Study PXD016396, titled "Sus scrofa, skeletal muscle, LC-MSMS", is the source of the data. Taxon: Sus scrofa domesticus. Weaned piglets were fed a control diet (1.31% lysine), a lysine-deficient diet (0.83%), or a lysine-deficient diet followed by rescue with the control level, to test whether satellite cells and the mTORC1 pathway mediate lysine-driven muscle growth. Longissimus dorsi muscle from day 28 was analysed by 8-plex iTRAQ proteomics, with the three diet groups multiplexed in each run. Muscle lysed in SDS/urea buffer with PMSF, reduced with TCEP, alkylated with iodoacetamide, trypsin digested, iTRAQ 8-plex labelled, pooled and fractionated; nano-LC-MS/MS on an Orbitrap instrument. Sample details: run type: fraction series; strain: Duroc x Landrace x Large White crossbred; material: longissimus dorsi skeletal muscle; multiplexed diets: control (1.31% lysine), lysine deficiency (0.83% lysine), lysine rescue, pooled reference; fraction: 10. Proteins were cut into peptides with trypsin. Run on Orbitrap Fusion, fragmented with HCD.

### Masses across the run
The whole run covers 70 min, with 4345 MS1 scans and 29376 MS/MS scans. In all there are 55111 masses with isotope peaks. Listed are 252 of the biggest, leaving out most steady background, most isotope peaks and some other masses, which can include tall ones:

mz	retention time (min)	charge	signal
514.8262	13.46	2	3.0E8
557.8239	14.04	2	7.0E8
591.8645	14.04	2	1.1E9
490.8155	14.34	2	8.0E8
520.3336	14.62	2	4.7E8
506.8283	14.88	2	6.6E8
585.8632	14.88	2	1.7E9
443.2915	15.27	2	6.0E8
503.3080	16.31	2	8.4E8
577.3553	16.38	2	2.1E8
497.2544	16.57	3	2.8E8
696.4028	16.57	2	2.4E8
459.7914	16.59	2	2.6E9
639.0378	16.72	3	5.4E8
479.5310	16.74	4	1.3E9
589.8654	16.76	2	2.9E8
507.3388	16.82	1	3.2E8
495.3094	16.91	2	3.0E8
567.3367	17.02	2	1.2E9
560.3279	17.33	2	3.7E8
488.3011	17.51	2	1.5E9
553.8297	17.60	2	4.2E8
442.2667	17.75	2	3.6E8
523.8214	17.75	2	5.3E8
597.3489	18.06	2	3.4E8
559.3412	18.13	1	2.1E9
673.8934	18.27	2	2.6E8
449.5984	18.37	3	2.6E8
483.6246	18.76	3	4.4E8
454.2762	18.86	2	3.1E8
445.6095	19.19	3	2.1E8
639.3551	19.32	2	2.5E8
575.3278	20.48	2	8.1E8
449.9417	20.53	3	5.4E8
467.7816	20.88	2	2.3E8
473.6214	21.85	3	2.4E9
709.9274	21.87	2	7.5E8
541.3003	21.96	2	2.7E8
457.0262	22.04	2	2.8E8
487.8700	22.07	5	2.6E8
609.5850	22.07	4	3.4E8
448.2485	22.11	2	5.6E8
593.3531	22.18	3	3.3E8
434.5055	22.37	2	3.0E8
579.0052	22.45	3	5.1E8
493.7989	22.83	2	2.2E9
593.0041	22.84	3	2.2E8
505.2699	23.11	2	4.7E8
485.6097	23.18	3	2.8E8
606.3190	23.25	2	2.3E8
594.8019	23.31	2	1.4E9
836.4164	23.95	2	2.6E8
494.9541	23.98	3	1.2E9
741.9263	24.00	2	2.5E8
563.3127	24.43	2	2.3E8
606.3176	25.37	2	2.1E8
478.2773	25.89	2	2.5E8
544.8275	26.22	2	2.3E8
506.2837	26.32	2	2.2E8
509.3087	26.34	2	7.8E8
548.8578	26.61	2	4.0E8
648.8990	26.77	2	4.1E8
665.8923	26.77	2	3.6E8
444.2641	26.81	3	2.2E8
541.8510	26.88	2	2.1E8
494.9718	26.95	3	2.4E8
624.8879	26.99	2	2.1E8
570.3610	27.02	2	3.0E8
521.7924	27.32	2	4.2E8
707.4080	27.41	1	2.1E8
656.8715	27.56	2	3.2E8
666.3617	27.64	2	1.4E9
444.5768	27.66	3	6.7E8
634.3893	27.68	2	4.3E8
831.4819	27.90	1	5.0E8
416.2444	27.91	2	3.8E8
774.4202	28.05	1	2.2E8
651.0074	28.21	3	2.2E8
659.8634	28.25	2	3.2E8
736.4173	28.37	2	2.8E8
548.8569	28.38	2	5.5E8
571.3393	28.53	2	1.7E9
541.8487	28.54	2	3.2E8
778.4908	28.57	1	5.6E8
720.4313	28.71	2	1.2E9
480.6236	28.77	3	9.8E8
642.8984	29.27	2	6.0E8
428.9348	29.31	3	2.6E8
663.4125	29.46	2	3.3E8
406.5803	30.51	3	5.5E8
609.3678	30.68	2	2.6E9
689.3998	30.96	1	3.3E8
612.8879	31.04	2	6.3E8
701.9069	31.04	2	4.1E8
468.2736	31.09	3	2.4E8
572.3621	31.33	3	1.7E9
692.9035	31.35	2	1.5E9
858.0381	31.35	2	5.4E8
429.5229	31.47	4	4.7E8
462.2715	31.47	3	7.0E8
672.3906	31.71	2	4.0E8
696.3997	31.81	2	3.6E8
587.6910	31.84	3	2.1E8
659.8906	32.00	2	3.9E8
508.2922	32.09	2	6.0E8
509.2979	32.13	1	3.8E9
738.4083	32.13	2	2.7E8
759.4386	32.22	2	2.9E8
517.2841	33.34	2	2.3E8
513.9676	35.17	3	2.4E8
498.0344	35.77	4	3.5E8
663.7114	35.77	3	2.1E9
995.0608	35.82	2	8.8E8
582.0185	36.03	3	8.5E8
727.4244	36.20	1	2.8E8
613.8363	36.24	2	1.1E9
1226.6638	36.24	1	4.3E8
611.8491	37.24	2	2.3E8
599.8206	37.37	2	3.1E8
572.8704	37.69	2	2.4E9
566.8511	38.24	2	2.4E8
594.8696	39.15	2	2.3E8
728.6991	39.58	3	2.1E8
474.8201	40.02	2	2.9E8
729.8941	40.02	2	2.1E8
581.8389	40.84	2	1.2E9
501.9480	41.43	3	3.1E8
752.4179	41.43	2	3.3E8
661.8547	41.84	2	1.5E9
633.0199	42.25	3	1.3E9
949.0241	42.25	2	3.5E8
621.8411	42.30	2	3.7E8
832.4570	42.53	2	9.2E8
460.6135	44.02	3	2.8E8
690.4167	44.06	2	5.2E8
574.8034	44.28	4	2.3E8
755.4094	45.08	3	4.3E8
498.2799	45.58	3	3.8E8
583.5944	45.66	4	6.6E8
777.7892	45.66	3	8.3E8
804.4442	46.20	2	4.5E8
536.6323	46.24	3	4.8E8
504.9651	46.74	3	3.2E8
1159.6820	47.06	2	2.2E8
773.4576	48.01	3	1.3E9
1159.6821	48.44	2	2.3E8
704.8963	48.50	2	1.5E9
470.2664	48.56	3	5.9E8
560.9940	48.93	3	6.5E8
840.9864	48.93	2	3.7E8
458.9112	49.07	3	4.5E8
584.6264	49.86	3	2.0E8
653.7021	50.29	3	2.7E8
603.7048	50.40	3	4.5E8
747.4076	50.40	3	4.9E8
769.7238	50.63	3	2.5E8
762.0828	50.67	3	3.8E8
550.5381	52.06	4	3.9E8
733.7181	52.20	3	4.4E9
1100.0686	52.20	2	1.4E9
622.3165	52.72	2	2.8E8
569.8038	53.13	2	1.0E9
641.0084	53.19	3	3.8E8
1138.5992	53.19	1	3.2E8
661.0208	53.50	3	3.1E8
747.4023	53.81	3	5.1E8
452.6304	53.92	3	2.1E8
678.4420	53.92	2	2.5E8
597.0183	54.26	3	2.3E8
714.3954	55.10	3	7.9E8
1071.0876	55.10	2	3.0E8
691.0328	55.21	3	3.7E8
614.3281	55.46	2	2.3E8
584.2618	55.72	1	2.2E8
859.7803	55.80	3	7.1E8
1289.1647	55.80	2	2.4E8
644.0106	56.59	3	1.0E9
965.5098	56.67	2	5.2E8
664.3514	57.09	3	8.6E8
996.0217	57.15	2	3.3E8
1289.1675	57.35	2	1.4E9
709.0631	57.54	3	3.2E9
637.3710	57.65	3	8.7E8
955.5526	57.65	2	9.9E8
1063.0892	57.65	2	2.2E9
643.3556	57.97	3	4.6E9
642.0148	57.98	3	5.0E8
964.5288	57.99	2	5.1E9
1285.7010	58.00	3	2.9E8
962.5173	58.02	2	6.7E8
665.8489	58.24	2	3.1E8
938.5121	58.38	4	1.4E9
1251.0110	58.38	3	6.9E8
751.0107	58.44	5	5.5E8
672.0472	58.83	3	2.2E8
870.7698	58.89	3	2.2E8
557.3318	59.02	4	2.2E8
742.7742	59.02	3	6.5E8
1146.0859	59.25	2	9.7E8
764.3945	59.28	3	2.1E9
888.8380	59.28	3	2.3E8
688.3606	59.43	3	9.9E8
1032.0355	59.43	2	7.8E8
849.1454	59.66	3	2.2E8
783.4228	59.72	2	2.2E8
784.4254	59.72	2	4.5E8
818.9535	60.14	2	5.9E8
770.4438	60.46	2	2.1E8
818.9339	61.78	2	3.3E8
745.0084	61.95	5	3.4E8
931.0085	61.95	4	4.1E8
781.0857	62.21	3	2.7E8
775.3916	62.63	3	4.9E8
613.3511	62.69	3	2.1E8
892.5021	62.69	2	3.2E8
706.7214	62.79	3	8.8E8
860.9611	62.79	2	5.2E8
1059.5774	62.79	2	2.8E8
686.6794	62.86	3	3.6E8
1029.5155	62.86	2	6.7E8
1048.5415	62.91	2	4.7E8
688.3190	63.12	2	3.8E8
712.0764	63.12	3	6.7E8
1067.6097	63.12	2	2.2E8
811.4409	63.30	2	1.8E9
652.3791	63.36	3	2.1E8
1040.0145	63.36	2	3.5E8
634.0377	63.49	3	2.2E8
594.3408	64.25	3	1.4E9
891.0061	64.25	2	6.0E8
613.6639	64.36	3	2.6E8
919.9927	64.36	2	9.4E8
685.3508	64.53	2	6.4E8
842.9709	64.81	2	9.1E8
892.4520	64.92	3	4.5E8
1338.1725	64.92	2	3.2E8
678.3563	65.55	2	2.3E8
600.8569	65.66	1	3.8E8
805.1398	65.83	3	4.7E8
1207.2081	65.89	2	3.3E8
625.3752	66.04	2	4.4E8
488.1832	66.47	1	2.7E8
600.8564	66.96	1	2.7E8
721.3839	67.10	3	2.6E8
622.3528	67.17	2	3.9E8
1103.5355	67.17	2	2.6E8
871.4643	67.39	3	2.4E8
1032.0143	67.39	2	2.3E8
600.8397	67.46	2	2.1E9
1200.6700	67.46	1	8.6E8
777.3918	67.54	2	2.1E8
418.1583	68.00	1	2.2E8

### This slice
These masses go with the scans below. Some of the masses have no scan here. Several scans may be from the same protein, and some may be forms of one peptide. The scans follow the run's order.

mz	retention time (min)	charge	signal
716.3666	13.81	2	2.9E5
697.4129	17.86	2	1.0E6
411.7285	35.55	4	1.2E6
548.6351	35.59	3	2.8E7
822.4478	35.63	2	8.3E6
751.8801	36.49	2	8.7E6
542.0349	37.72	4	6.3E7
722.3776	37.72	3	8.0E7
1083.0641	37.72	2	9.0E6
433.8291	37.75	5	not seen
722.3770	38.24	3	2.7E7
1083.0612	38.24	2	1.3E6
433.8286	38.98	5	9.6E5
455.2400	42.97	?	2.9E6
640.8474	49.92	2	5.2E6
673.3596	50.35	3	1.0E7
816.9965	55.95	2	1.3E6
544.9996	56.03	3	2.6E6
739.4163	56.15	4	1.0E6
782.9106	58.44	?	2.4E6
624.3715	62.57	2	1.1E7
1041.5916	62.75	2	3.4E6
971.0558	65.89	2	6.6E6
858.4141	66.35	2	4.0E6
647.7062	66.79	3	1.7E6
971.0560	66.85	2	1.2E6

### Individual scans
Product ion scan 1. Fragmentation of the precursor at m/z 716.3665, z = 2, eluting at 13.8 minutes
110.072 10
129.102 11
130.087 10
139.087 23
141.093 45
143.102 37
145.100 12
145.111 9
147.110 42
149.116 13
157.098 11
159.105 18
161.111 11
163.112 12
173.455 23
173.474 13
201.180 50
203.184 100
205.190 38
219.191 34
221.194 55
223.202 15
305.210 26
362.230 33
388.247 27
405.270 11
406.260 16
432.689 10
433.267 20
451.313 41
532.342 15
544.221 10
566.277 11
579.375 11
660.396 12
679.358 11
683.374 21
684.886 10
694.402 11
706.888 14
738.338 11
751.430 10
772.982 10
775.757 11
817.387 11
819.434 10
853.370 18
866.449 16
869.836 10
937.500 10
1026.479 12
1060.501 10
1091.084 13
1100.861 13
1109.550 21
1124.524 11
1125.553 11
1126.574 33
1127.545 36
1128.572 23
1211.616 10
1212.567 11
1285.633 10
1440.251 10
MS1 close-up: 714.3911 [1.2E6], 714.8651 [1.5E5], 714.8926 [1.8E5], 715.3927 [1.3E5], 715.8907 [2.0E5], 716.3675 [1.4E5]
Peak annotations: 451.313 [y1], 305.210 [tag ion], 853.370 [b5], 406.260 [b1], 866.449 [y5], 1026.479 [y6], 579.375 [y2], 694.402 [y3], 738.338 [b4]
Putative peptide: [iTRAQ8plex]-TC[Carbamidomethyl]GDDQK[iTRAQ8plex] [probable, 90%]

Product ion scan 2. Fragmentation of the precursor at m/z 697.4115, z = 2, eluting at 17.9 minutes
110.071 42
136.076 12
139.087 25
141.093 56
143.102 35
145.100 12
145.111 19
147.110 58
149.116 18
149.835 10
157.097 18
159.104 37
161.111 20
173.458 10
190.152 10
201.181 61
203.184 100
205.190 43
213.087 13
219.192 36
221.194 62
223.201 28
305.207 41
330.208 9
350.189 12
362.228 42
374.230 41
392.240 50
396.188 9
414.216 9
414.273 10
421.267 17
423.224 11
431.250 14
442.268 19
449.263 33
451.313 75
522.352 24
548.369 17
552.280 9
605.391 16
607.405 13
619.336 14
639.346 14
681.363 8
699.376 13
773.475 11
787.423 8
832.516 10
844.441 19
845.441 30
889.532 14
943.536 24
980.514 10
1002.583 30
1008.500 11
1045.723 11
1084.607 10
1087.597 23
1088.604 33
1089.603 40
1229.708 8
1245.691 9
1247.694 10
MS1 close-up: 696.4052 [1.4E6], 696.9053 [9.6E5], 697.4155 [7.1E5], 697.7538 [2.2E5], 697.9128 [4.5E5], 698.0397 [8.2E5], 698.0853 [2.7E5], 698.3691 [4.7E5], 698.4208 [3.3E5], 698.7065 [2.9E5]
Peak annotations: 451.313 [y1], 362.228 [b1], 844.441 [b7], 619.336 [b4], 607.405 [y3], 832.516 [y6], 787.423 [b6]
Putative peptide: [iTRAQ8plex]-GEAGAPGVK[iTRAQ8plex] [favoured, 70%]

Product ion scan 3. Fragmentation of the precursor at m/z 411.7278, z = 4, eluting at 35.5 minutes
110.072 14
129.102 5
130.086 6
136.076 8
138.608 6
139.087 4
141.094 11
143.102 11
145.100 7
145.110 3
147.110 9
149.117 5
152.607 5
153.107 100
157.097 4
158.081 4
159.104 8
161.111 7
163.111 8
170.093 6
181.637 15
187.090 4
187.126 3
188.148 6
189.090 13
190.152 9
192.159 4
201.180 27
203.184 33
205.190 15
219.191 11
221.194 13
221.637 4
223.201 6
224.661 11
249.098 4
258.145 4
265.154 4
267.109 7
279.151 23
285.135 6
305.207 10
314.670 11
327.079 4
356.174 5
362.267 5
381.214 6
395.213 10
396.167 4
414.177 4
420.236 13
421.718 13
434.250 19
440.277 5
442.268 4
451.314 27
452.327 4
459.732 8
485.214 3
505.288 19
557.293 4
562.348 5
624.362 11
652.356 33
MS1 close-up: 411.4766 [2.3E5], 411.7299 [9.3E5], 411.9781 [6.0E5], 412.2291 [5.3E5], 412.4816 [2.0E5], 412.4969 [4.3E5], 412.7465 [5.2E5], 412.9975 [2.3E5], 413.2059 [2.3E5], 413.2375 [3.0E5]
Peak annotations: 652.356 [b3], 451.314 [y1], 505.288 [b2], 434.250 [b1], 110.072 [immonium H], 624.362 [a3], 395.213 [b4 2+], 459.732 [b5 2+], 562.348 [y2-NH3], 414.177 [FHE internal], 485.214 [AFHE internal]
Putative peptide: [iTRAQ8plex]-EAFHEFQK[iTRAQ8plex] [secure, 99%]

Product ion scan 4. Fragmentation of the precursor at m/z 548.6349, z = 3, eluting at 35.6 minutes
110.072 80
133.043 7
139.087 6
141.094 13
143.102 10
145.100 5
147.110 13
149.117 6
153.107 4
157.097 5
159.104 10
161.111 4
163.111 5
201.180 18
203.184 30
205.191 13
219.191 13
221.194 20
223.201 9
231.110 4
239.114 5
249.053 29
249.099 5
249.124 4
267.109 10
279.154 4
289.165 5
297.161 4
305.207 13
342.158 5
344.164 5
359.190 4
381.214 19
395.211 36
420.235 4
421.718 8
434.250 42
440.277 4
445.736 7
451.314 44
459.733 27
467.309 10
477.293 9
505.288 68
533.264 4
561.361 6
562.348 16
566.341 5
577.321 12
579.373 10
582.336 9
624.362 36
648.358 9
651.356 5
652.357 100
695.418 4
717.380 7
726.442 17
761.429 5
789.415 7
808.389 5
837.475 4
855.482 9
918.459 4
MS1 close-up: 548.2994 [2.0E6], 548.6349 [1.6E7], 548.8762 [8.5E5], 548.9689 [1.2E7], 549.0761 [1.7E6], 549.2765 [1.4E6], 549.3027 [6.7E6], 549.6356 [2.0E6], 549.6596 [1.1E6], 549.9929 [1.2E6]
The same neutral mass as scan 3, in a different charge state and at about the same time. Recurring here: scan 3's b1, b2, b3, b4 2+, b5 2+ and y1.
Peak annotations: 652.357 [b3], 110.072 [immonium H], 505.288 [b2], 451.314 [y1], 434.250 [b1], 395.211 [b4 2+], 624.362 [a3], 459.733 [b5 2+], 726.442 [y3], 562.348 [y2-NH3], 579.373 [y2], 267.109 [HE internal], 477.293 [a2], 855.482 [y4], 789.415 [b4], 561.361 [y2-H2O], 239.114 [HE-CO internal], 249.099 [HE-H2O internal], 533.264 [b6 2+], 918.459 [b5], 837.475 [y4-H2O]
Putative peptide: [iTRAQ8plex]-EAFHEFQK[iTRAQ8plex] [secure, 99%]

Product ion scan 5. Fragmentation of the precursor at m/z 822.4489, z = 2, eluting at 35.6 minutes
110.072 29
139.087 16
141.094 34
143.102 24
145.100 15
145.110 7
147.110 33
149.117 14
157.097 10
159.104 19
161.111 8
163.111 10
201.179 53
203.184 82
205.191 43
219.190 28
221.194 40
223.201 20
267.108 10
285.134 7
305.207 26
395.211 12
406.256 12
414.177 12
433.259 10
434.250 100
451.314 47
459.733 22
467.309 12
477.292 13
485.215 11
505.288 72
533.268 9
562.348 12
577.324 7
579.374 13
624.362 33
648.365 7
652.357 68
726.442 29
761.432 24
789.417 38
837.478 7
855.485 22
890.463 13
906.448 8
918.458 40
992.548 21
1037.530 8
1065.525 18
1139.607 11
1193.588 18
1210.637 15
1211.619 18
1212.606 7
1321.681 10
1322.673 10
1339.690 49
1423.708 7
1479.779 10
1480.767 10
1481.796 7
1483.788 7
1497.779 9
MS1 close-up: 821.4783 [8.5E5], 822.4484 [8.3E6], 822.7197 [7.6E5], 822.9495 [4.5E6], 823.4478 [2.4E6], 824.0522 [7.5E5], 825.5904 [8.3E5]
Same neutral mass as scan 4, in a different charge state and at about the same time. Recurring here: scan 4's b4 2+, b5, b5 2+, b6 2+, y1, y2, y3 and y4.
Peak annotations: 434.250 [b1], 505.288 [b2], 652.357 [b3], 451.314 [y1], 918.458 [b5], 789.417 [b4], 624.362 [a3], 110.072 [immonium H], 726.442 [y3], 855.485 [y4], 459.733 [b5 2+], 992.548 [y5], 1193.588 [b7], 1065.525 [b6], 1210.637 [y7], 579.374 [y2], 477.292 [a2], 890.463 [a5], 395.211 [b4 2+], 414.177 [FHE internal], 562.348 [y2-NH3], 406.256 [a1], 485.215 [AFHE internal], 1139.607 [y6], 267.108 [HE internal], 533.268 [b6 2+], 1037.530 [a6], 837.478 [y4-H2O], 285.134 [FH internal]
Putative peptide: [iTRAQ8plex]-EAFHEFQK[iTRAQ8plex] [secure, 99%]

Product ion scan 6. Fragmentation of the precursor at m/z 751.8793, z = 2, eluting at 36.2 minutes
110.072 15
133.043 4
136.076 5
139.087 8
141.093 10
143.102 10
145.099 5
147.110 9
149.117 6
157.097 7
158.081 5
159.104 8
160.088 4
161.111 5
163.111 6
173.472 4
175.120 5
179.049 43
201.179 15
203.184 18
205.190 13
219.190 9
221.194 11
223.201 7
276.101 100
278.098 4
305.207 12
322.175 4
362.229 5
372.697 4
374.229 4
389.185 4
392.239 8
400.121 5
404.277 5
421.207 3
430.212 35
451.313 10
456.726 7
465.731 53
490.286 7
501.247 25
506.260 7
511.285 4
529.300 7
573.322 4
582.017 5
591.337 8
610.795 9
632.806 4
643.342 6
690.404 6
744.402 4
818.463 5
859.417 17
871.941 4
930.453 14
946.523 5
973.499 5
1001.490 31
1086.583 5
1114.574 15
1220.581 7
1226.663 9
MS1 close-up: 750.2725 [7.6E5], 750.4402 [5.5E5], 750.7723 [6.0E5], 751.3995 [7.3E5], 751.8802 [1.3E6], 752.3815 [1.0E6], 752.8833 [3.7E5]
Peak annotations: 276.101 [y2], 465.731 [b6 2+], 179.049 [y1], 430.212 [b5 2+], 1001.490 [b7], 501.247 [b7 2+], 859.417 [b5], 1114.574 [b8], 110.072 [immonium H], 930.453 [b6], 392.239 [b1], 529.300 [b2], 456.726 [b6-H2O 2+], 643.342 [b3], 1086.583 [a8], 973.499 [a7], 133.043 [immonium C(cam)], 511.285 [b2-H2O], 389.185 [y3], 421.207 [b5-H2O 2+]
Putative peptide: [iTRAQ8plex]-SHNTDAALLPC[Carbamidomethyl] [secure, 99%]

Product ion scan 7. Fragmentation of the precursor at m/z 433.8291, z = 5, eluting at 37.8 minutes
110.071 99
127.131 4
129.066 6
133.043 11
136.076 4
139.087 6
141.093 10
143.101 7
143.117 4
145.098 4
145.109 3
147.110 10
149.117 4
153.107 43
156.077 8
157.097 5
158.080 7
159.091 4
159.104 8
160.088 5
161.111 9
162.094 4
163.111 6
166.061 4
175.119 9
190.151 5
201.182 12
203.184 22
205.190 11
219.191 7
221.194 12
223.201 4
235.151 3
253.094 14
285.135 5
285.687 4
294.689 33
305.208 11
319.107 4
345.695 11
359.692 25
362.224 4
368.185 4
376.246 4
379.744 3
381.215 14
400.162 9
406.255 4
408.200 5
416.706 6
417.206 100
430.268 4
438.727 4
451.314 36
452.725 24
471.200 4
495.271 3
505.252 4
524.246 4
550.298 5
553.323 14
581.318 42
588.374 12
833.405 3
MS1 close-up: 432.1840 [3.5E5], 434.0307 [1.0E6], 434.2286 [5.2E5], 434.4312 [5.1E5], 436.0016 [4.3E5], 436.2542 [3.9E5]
Peak annotations: 417.206 [b4 2+], 110.071 [immonium H], 581.318 [b2], 451.314 [y1], 294.689 [y2 2+], 359.692 [b3 2+], 452.725 [b5 2+], 253.094 [HD internal], 553.323 [a2], 588.374 [y2], 133.043 [immonium C(cam)], 400.162 [FHD internal], 285.135 [FH internal], 408.200 [b4-H2O 2+], 319.107 [C[Carbamidomethyl]TG internal], 430.268 [y5 2+], 406.255 [a1], 379.744 [y4 2+], 833.405 [b4]
Putative peptide: [iTRAQ8plex]-EFHDAIEC[Carbamidomethyl]TGIHK[iTRAQ8plex] [secure, 99%]

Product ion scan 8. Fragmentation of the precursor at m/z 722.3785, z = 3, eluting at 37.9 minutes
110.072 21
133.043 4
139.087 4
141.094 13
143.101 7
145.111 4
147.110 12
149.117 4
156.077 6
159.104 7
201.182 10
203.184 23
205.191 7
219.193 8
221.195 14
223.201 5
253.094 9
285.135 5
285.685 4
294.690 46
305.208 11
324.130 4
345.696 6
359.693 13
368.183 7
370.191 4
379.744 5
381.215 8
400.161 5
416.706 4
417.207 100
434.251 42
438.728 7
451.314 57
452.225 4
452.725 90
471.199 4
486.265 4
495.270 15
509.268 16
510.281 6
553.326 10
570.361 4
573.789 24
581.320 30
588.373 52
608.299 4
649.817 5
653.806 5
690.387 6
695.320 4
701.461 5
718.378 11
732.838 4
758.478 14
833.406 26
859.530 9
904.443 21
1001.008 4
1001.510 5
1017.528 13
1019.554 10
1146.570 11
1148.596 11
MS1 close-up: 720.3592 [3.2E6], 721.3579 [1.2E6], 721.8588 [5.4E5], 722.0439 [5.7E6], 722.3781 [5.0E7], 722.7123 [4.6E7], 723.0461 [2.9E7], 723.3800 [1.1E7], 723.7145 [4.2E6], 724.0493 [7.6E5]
Same neutral mass as scan 7, at another charge and at about the same time. Shared peaks include that scan's b3 2+, b4, b4 2+, b5 2+, y1, y2, y2 2+ and y4 2+.
Peak annotations: 417.207 [b4 2+], 452.725 [b5 2+], 451.314 [y1], 588.373 [y2], 294.690 [y2 2+], 434.251 [b1], 581.320 [b2], 833.406 [b4], 573.789 [b7 2+], 904.443 [b5], 110.072 [immonium H], 509.268 [b6 2+], 758.478 [y4], 1017.528 [b6], 359.693 [b3 2+], 1146.570 [b7], 718.378 [b3], 1148.596 [y7], 1019.554 [y6], 553.326 [a2], 859.530 [y5], 253.094 [HD internal], 510.281 [y6 2+], 690.387 [a3], 400.161 [FHD internal], 285.135 [FH internal], 701.461 [y3], 379.744 [y4 2+], 653.806 [b8 2+], 695.320 [b9-H2O 2+], 324.130 [HDA internal], 732.838 [b10 2+], 471.199 [FHDA internal], 570.361 [y2-H2O], 133.043 [immonium C(cam)]
Putative peptide: [iTRAQ8plex]-EFHDAIEC[Carbamidomethyl]TGIHK[iTRAQ8plex] [secure, 99%]

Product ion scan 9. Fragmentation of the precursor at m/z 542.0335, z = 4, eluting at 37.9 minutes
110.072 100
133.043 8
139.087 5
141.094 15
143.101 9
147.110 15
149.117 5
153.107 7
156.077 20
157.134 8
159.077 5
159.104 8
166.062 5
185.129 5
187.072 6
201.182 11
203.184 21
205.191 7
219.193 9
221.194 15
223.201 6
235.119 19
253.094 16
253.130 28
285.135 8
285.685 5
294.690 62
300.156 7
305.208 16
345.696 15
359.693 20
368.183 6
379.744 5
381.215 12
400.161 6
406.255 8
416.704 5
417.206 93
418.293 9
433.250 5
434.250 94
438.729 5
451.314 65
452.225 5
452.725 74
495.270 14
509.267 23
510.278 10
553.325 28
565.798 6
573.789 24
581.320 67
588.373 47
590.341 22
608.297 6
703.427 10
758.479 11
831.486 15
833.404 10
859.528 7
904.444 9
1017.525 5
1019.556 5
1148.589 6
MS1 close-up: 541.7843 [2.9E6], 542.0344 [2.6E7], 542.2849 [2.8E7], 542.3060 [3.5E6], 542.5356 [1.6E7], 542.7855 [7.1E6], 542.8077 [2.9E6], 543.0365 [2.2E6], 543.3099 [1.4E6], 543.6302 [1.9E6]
The same neutral mass as scan 7, in a different charge state and at about the same time. Shared peaks include scan 7's b3 2+, b4, b4 2+, b5 2+, y1, y2, y2 2+ and y4 2+.
Peak annotations: 110.072 [immonium H], 434.250 [b1], 417.206 [b4 2+], 452.725 [b5 2+], 581.320 [b2], 451.314 [y1], 294.690 [y2 2+], 588.373 [y2], 553.325 [a2], 573.789 [b7 2+], 509.267 [b6 2+], 359.693 [b3 2+], 253.094 [HD internal], 758.479 [y4], 510.278 [y6 2+], 833.404 [b4], 904.444 [b5], 133.043 [immonium C(cam)], 157.134 [AI-CO internal], 406.255 [a1], 285.135 [FH internal], 300.156 [DAI internal], 859.528 [y5], 400.161 [FHD internal], 565.798 [y7-H2O 2+], 187.072 [DA internal], 1148.589 [y7], 1017.525 [b6], 1019.556 [y6], 185.129 [AI internal], 379.744 [y4 2+], 159.077 [TG internal]
Putative peptide: [iTRAQ8plex]-EFHDAIEC[Carbamidomethyl]TGIHK[iTRAQ8plex] [secure, 99%]

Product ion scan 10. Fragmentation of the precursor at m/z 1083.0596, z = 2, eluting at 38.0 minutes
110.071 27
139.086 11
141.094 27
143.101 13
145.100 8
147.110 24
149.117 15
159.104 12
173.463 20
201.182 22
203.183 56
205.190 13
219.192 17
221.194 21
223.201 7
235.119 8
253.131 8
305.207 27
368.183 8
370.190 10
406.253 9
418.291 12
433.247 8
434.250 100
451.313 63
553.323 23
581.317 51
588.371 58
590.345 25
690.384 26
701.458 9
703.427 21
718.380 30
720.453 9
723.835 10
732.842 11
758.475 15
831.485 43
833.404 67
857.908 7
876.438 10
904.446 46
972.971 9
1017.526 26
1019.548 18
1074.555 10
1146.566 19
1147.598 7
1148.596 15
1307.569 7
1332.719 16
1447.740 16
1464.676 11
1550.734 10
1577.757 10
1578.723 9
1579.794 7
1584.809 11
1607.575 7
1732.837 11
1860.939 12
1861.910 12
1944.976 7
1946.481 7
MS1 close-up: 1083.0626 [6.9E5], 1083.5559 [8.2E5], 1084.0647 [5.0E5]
Same neutral mass as scan 9, at another charge and at about the same time. Shared peaks include scan 9's b4, b5, b6, y1, y2, y4, y6 and y7.
Peak annotations: 434.250 [b1], 833.404 [b4], 451.313 [y1], 588.371 [y2], 581.317 [b2], 904.446 [b5], 718.380 [b3], 110.071 [immonium H], 1017.526 [b6], 690.384 [a3], 553.323 [a2], 1146.566 [b7], 1019.548 [y6], 1447.740 [y10], 1332.719 [y9], 758.475 [y4], 1148.596 [y7], 732.842 [b10 2+], 1464.676 [b10], 1584.809 [y11], 1577.757 [b11], 1074.555 [precursor-NH3 2+], 723.835 [b10-H2O 2+], 406.253 [a1], 701.458 [y3], 857.908 [b12 2+]
Putative peptide: [iTRAQ8plex]-EFHDAIEC[Carbamidomethyl]TGIHK[iTRAQ8plex] [secure, 99%]

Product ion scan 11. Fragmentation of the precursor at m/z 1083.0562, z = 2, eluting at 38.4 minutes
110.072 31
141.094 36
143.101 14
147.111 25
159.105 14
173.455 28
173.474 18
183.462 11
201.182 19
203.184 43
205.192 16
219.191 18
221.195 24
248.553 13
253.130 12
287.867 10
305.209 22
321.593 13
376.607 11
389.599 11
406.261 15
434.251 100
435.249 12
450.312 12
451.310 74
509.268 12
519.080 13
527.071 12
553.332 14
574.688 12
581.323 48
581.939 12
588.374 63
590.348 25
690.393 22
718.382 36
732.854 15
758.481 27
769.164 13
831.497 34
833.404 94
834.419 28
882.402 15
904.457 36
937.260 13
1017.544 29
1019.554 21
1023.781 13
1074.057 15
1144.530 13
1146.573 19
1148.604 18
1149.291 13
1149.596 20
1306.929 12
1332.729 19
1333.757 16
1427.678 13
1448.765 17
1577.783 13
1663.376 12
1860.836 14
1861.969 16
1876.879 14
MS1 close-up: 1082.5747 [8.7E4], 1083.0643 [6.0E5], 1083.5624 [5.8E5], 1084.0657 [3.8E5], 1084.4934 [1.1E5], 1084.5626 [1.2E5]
The same precursor as scan 10 and at about the same time. Recurring here: scan 10's b10 2+, b11, y1, y2, y4, y6, y7 and y9.
Peak annotations: 434.251 [b1], 833.404 [b4], 451.310 [y1], 588.374 [y2], 581.323 [b2], 718.382 [b3], 904.457 [b5], 110.072 [immonium H], 1017.544 [b6], 758.481 [y4], 690.393 [a3], 1019.554 [y6], 1332.729 [y9], 1146.573 [b7], 1148.604 [y7], 1074.057 [precursor-H2O 2+], 406.261 [a1], 732.854 [b10 2+], 553.332 [a2], 1577.783 [b11], 509.268 [b6 2+]
Putative peptide: [iTRAQ8plex]-EFHDAIEC[Carbamidomethyl]TGIHK[iTRAQ8plex] [secure, 99%]

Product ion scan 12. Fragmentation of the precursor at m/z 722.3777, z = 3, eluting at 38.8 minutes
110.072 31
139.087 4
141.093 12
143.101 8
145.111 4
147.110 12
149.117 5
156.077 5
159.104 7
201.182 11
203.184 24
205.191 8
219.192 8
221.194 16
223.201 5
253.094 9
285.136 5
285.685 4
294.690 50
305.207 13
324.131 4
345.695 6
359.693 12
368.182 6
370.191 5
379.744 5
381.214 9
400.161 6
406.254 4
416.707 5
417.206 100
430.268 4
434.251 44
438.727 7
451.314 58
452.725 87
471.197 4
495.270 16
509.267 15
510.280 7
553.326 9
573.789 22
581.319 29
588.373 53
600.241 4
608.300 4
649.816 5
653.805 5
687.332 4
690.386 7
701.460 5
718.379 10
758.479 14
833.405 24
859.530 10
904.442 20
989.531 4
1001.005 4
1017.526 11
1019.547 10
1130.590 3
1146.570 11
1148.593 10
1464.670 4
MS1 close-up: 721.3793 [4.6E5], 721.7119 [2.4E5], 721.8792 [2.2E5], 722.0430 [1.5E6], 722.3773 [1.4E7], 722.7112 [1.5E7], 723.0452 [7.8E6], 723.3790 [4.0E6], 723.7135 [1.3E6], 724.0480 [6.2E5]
The same neutral mass as scan 7, at another charge. Shared peaks include scan 7's b4, b4 2+, b5 2+, y1, y2, y2 2+, y4 2+ and y5 2+.
Peak annotations: 417.206 [b4 2+], 452.725 [b5 2+], 451.314 [y1], 588.373 [y2], 294.690 [y2 2+], 434.251 [b1], 110.072 [immonium H], 581.319 [b2], 833.405 [b4], 573.789 [b7 2+], 904.442 [b5], 509.267 [b6 2+], 758.479 [y4], 359.693 [b3 2+], 1017.526 [b6], 1146.570 [b7], 718.379 [b3], 1148.593 [y7], 859.530 [y5], 1019.547 [y6], 253.094 [HD internal], 553.326 [a2], 690.386 [a3], 510.280 [y6 2+], 400.161 [FHD internal], 653.805 [b8 2+], 701.460 [y3], 379.744 [y4 2+], 471.197 [FHDA internal], 1464.670 [b10], 324.131 [HDA internal], 406.254 [a1], 430.268 [y5 2+], 989.531 [a6], 1130.590 [y7-H2O]
Putative peptide: [iTRAQ8plex]-EFHDAIEC[Carbamidomethyl]TGIHK[iTRAQ8plex] [secure, 99%]

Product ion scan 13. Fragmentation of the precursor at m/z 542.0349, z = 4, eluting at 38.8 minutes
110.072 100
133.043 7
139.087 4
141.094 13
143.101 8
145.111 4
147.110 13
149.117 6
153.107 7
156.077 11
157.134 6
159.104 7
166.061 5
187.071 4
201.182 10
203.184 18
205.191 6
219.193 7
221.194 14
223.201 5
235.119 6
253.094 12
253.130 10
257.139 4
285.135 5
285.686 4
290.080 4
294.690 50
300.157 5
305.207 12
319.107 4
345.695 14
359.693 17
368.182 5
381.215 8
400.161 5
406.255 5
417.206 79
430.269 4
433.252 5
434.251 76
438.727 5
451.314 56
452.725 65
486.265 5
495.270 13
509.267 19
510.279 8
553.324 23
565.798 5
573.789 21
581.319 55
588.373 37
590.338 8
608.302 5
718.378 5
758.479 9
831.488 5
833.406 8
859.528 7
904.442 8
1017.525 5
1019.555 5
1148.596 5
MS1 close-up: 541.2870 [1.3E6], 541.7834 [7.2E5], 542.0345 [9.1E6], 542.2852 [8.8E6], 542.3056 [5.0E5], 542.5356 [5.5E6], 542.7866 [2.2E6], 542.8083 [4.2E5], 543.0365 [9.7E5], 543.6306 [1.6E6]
Same neutral mass as scan 12, in a different charge state and at about the same time. The peaks in common include that scan's y2, y2 2+, y4, y5, y5 2+, y6, y6 2+ and y7.
Peak annotations: 110.072 [immonium H], 417.206 [b4 2+], 434.251 [b1], 452.725 [b5 2+], 451.314 [y1], 581.319 [b2], 294.690 [y2 2+], 588.373 [y2], 553.324 [a2], 573.789 [b7 2+], 509.267 [b6 2+], 359.693 [b3 2+], 253.094 [HD internal], 758.479 [y4], 904.442 [b5], 510.279 [y6 2+], 833.406 [b4], 133.043 [immonium C(cam)], 859.528 [y5], 400.161 [FHD internal], 406.255 [a1], 1017.525 [b6], 718.378 [b3], 285.135 [FH internal], 1019.555 [y6], 565.798 [y7-H2O 2+], 1148.596 [y7], 290.080 [EC[Carbamidomethyl] internal], 319.107 [C[Carbamidomethyl]TG internal], 187.071 [DA internal], 257.139 [FH-CO internal], 430.269 [y5 2+]
Putative peptide: [iTRAQ8plex]-EFHDAIEC[Carbamidomethyl]TGIHK[iTRAQ8plex] [secure, 99%]

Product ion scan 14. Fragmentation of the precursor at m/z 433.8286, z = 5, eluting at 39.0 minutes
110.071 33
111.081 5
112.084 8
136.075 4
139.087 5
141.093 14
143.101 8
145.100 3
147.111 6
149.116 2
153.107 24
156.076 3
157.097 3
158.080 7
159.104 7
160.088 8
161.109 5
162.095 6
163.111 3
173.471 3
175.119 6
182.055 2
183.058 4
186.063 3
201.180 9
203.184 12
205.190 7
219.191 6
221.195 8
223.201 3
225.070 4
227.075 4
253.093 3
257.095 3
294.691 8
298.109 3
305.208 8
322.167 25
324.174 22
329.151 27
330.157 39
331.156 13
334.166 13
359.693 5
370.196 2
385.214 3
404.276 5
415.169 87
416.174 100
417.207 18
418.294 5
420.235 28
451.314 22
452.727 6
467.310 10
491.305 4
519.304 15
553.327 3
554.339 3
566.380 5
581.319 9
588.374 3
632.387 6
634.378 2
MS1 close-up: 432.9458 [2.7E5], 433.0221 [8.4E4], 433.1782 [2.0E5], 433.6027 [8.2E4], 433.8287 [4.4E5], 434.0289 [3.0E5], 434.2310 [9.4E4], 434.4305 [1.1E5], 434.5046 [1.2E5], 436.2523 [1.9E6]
The same neutral mass as scan 9, at another charge. Recurring here: scan 9's b2, b3 2+, b4 2+, b5 2+, y1, y2 and y2 2+.
Peak annotations: 110.071 [immonium H], 451.314 [y1], 417.207 [b4 2+], 581.319 [b2], 294.691 [y2 2+], 452.727 [b5 2+], 359.693 [b3 2+], 553.327 [a2], 588.374 [y2]
Putative peptide: [iTRAQ8plex]-EFHDAIEC[Carbamidomethyl]TGIHK[iTRAQ8plex] [probable, 90%]

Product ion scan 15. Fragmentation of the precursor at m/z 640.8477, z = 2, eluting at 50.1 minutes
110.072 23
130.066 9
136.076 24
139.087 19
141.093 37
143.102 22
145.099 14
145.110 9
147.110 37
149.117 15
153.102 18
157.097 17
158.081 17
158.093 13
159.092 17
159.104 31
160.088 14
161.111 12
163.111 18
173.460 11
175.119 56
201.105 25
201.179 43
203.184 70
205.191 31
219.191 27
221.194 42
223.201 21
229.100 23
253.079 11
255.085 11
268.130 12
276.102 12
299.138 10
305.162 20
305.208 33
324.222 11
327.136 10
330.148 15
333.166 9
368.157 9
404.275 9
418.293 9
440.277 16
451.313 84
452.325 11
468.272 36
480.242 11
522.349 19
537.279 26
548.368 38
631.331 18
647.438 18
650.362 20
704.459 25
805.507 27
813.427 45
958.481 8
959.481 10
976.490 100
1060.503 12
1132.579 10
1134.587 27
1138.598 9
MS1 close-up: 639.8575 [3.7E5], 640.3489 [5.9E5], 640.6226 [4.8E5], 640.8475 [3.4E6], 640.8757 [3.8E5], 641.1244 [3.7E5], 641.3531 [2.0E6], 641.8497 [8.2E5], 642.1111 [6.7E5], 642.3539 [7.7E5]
Peak annotations: 175.119 [y1], 813.427 [y7], 468.272 [b1], 537.279 [y5], 136.076 [immonium Y], 650.362 [y6], 305.162 [y2-NH3], 440.277 [a1], 158.093 [y1-NH3]
Putative peptide: [iTRAQ8plex]-YYIGSAFR [secure, 98%]

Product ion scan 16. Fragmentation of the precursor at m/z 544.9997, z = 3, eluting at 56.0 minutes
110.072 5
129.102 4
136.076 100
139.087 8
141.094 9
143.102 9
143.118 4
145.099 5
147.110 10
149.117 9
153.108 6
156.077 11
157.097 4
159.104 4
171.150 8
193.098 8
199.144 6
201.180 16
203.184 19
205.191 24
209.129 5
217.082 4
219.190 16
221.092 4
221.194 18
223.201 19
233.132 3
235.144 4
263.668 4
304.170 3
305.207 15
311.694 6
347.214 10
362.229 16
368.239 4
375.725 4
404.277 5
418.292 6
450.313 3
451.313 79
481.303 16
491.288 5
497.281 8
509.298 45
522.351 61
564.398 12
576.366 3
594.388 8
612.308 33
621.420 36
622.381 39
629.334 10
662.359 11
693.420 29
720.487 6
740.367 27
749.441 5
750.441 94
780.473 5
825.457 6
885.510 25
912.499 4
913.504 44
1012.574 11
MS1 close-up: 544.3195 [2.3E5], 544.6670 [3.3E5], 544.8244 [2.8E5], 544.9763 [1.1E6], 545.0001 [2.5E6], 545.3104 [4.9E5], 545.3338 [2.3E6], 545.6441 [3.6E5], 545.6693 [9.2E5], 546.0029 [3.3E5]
Peak annotations: 136.076 [immonium Y], 750.441 [b5], 451.313 [y1], 522.351 [y2], 509.298 [b2], 913.504 [b6], 622.381 [b3], 621.420 [y3], 693.420 [b4], 885.510 [a6], 362.229 [b1], 481.303 [a2], 1012.574 [b7], 171.150 [VV-CO internal], 193.098 [GY-CO internal], 594.388 [a3], 720.487 [y4], 199.144 [VV internal], 491.288 [b2-H2O], 221.092 [GY internal]
Putative peptide: [iTRAQ8plex]-GFLAGYVVAK[iTRAQ8plex] [secure, 99%]

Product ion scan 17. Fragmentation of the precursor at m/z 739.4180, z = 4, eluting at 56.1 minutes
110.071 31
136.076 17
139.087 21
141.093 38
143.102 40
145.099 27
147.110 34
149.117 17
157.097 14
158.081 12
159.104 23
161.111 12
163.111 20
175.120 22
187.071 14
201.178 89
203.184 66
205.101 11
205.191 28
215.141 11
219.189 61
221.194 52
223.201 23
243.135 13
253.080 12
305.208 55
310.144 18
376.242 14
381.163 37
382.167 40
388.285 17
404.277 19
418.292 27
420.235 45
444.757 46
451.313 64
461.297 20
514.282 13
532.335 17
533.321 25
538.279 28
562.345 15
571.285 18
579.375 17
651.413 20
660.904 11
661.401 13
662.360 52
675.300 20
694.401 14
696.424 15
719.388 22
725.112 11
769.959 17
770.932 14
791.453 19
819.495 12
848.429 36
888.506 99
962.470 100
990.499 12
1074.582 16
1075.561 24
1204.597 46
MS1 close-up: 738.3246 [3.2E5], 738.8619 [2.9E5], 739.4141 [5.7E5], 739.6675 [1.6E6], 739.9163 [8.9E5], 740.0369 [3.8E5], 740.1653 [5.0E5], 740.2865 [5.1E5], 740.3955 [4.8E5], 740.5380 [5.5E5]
Peak annotations: 962.470 [b6], 888.506 [y5], 451.313 [y1], 662.360 [b3], 444.757 [y5 2+], 1204.597 [b8], 420.235 [b1], 848.429 [b5], 533.321 [b2], 1075.561 [b7], 719.388 [b4], 651.413 [FAK[iTRAQ8plex] internal], 791.453 [y4], 769.959 [y8 2+], 579.375 [y2], 562.345 [y2-NH3], 696.424 [y7 2+], 694.401 [y3], 661.401 [y6 2+ isotope], 819.495 [y9 2+], 660.904 [y6 2+]
Putative peptide: [iTRAQ8plex]-DLEGENIEIVFAK[iTRAQ8plex]PPDQK[iTRAQ8plex] [secure, 99%]

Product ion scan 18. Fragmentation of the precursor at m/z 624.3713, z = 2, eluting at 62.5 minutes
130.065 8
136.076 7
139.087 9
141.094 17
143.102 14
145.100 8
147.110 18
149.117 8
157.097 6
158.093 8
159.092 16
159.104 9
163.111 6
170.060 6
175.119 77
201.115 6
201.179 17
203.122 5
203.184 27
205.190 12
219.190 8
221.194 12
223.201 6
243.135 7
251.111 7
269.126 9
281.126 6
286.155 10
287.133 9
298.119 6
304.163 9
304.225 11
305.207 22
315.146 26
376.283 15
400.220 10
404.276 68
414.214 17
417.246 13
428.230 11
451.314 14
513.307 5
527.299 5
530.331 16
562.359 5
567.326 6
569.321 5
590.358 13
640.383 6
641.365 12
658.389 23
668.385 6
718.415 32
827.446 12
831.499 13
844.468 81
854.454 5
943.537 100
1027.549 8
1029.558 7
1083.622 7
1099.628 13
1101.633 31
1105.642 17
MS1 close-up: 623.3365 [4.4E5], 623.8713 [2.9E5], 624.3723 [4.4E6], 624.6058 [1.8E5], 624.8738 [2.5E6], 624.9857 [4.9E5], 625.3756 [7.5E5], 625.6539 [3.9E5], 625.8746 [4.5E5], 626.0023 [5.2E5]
Peak annotations: 844.468 [y6], 175.119 [y1], 404.276 [b1], 718.415 [b3], 315.146 [WQ internal], 658.389 [y5], 159.092 [immonium W], 530.331 [y4], 376.283 [a1], 590.358 [b2], 417.246 [y3], 831.499 [b4], 641.365 [y5-NH3], 827.446 [y6-NH3], 428.230 [WQI internal], 286.155 [y2-H2O], 400.220 [y3-NH3], 287.133 [y2-NH3], 304.163 [y2], 158.093 [y1-NH3], 243.135 [LE internal], 640.383 [y5-H2O], 513.307 [y4-NH3], 562.359 [a2]
Putative peptide: [iTRAQ8plex]-VWQILER [secure, 99%]

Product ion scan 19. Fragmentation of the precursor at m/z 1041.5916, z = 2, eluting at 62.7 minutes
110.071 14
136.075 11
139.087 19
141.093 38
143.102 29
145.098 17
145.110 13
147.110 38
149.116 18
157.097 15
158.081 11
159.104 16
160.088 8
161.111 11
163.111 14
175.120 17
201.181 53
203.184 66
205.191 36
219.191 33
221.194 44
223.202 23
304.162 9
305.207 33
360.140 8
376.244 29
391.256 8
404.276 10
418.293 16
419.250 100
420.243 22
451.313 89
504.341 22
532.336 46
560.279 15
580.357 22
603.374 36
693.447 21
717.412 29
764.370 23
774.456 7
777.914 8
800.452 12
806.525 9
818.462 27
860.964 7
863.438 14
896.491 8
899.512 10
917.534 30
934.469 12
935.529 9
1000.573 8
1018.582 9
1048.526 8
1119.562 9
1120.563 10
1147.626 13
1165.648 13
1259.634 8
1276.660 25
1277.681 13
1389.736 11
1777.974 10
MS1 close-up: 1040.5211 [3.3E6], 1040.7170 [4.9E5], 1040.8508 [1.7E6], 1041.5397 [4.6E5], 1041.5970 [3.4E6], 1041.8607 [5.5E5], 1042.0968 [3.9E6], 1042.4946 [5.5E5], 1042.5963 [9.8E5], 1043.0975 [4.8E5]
Peak annotations: 419.250 [b1], 451.313 [y1], 532.336 [b2], 603.374 [b3], 917.534 [b6], 717.412 [b4], 818.462 [b5], 1276.660 [b9], 504.341 [a2], 580.357 [y2], 693.447 [y3], 1147.626 [b8], 1165.648 [y7], 800.452 [b5-H2O], 1389.736 [b10], 899.512 [b6-H2O], 806.525 [y4], 1018.582 [b7], 391.256 [a1], 1000.573 [b7-H2O], 360.140 [TEE internal], 1259.634 [b9-NH3]
Putative peptide: [iTRAQ8plex]-NLANTVTEEILEK[iTRAQ8plex] [secure, 99%]

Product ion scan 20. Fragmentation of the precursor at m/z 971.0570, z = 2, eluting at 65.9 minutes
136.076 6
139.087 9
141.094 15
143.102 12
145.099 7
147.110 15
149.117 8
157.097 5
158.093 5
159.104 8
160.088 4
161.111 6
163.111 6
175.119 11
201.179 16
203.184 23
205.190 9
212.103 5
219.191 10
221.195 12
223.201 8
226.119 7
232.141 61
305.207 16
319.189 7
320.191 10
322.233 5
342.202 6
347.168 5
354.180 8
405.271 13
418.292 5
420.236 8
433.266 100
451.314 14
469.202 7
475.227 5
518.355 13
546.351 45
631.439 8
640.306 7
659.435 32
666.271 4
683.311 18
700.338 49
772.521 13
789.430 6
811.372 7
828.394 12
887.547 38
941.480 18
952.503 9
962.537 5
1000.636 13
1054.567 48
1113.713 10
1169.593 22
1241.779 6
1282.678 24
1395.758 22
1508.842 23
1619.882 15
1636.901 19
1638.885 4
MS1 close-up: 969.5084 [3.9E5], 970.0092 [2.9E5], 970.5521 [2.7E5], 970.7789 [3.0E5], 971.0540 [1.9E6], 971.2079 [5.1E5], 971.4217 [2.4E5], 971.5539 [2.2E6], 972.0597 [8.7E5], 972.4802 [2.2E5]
Peak annotations: 433.266 [b1], 232.141 [y2], 700.338 [y6], 1054.567 [y9], 546.351 [b2], 887.547 [b5], 659.435 [b3], 1282.678 [y11], 1508.842 [y13], 1169.593 [y10], 1395.758 [y12], 941.480 [y8], 683.311 [y6-NH3], 772.521 [b4], 1000.636 [b6], 405.271 [a1], 518.355 [a2], 828.394 [y7], 175.119 [y1], 1113.713 [b7], 631.439 [a3], 354.180 [QPQ internal], 469.202 [PQQN[Deamidated] internal], 811.372 [y7-NH3], 226.119 [QP internal], 1241.779 [b8], 342.202 [LLD internal], 347.168 [y3], 962.537 [precursor-NH3 2+], 158.093 [y1-NH3], 475.227 [y4]
Putative peptide: [iTRAQ8plex]-QLLLDILQPQQN[Deamidated]GR [secure, 99%]

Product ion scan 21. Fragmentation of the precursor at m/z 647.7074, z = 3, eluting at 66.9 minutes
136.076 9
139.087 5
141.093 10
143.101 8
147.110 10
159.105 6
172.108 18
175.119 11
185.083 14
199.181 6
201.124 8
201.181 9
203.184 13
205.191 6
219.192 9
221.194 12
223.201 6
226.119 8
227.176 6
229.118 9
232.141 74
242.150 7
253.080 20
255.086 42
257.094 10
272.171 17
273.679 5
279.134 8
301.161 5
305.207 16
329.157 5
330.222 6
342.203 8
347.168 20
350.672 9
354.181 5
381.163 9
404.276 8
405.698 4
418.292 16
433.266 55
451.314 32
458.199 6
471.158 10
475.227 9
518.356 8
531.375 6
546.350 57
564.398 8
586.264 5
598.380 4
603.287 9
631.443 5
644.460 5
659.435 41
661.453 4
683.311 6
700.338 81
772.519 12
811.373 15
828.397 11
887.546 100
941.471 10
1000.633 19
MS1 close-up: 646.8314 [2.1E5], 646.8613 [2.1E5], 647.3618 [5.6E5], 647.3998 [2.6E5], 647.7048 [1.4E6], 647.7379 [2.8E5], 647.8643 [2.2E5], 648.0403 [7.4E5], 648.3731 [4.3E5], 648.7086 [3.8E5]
The same neutral mass as scan 20, at another charge. Shared peaks include scan 20's b6, y1, y2, y3, y4, y6, y7 and y8.
Peak annotations: 887.546 [b5], 700.338 [y6], 232.141 [y2], 546.350 [b2], 433.266 [b1], 659.435 [b3], 347.168 [y3], 1000.633 [b6], 811.373 [y7-NH3], 772.519 [b4], 828.397 [y7], 175.119 [y1], 941.471 [y8], 229.118 [LD internal], 475.227 [y4], 603.287 [y5], 350.672 [y6 2+], 342.203 [LLD internal], 226.119 [QP internal], 201.124 [LD-CO internal], 518.356 [a2], 242.150 [LQ internal], 199.181 [LL-CO internal], 683.311 [y6-NH3], 227.176 [LL internal], 458.199 [y4-NH3], 329.157 [y3-H2O], 586.264 [y5-NH3], 631.443 [a3]
Putative peptide: [iTRAQ8plex]-QLLLDILQPQQN[Deamidated]GR [secure, 99%]

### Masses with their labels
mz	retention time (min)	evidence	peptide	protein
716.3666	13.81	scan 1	[iTRAQ8plex]-TC[Carbamidomethyl]GDDQK[iTRAQ8plex]	Phosphorylase b kinase regulatory subunit (A0A8D1KB39)
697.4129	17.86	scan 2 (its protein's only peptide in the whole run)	[iTRAQ8plex]-GEAGAPGVK[iTRAQ8plex] (uncertain)	COL2A1, if the peptide is right (rests on one peptide)
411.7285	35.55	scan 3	[iTRAQ8plex]-EAFHEFQK[iTRAQ8plex]	Phosphorylase b kinase regulatory subunit (A0A8D1KB39)
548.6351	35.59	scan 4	[iTRAQ8plex]-EAFHEFQK[iTRAQ8plex]	Phosphorylase b kinase regulatory subunit (A0A8D1KB39)
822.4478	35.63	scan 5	[iTRAQ8plex]-EAFHEFQK[iTRAQ8plex]	Phosphorylase b kinase regulatory subunit (A0A8D1KB39)
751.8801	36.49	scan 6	[iTRAQ8plex]-SHNTDAALLPC[Carbamidomethyl]	Phosphorylase b kinase regulatory subunit (A0A8D1KB39)
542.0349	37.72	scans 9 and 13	[iTRAQ8plex]-EFHDAIEC[Carbamidomethyl]TGIHK[iTRAQ8plex]	ORM1
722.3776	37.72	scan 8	[iTRAQ8plex]-EFHDAIEC[Carbamidomethyl]TGIHK[iTRAQ8plex]	ORM1
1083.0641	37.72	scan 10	[iTRAQ8plex]-EFHDAIEC[Carbamidomethyl]TGIHK[iTRAQ8plex]	ORM1
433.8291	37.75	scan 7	[iTRAQ8plex]-EFHDAIEC[Carbamidomethyl]TGIHK[iTRAQ8plex]	ORM1
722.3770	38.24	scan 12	[iTRAQ8plex]-EFHDAIEC[Carbamidomethyl]TGIHK[iTRAQ8plex]	ORM1
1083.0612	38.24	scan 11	[iTRAQ8plex]-EFHDAIEC[Carbamidomethyl]TGIHK[iTRAQ8plex]	ORM1
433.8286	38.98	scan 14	[iTRAQ8plex]-EFHDAIEC[Carbamidomethyl]TGIHK[iTRAQ8plex]	ORM1
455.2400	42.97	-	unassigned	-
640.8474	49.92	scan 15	[iTRAQ8plex]-YYIGSAFR	ORM1
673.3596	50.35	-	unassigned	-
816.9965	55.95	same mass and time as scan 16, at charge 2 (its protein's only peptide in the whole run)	[iTRAQ8plex]-GFLAGYVVAK[iTRAQ8plex]	Uncharacterized protein (A0A5G2R965) (rests on one peptide)
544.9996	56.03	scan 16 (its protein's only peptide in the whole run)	[iTRAQ8plex]-GFLAGYVVAK[iTRAQ8plex]	Uncharacterized protein (A0A5G2R965) (rests on one peptide)
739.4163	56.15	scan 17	[iTRAQ8plex]-DLEGENIEIVFAK[iTRAQ8plex]PPDQK[iTRAQ8plex]	SYNCRIP
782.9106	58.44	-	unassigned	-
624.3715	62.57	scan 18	[iTRAQ8plex]-VWQILER	Phosphorylase b kinase regulatory subunit (A0A8D1KB39)
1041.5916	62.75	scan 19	[iTRAQ8plex]-NLANTVTEEILEK[iTRAQ8plex]	SYNCRIP
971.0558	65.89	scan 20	[iTRAQ8plex]-QLLLDILQPQQN[Deamidated]GR	Phosphorylase b kinase regulatory subunit (A0A8D1KB39)
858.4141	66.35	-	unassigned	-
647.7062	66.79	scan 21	[iTRAQ8plex]-QLLLDILQPQQN[Deamidated]GR	Phosphorylase b kinase regulatory subunit (A0A8D1KB39)
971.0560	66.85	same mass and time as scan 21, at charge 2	[iTRAQ8plex]-QLLLDILQPQQN[Deamidated]GR	Phosphorylase b kinase regulatory subunit (A0A8D1KB39)

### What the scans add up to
- Scans 1, 3, 4, 5, 6, 18, 20 and 21: 5 peptides of Phosphorylase b kinase regulatory subunit (A0A8D1KB39). These scans cover residues 176-182, 390-400, 1010-1023, 1046-1052 and 1131-1138 of its 1194 residues.
- Scans 7, 8, 9, 10, 11, 12, 13, 14 and 15: 2 peptides of Orosomucoid 1 (ORM1, A0A8D1M5U1). These scans cover residues 44-51 and 158-170 of its 216 residues.
- Scans 17 and 19: 2 peptides of Synaptotagmin binding cytoplasmic RNA interacting protein (SYNCRIP, A0A8D1EBC8). These scans cover residues 344-356 and 395-412 of its 623 residues.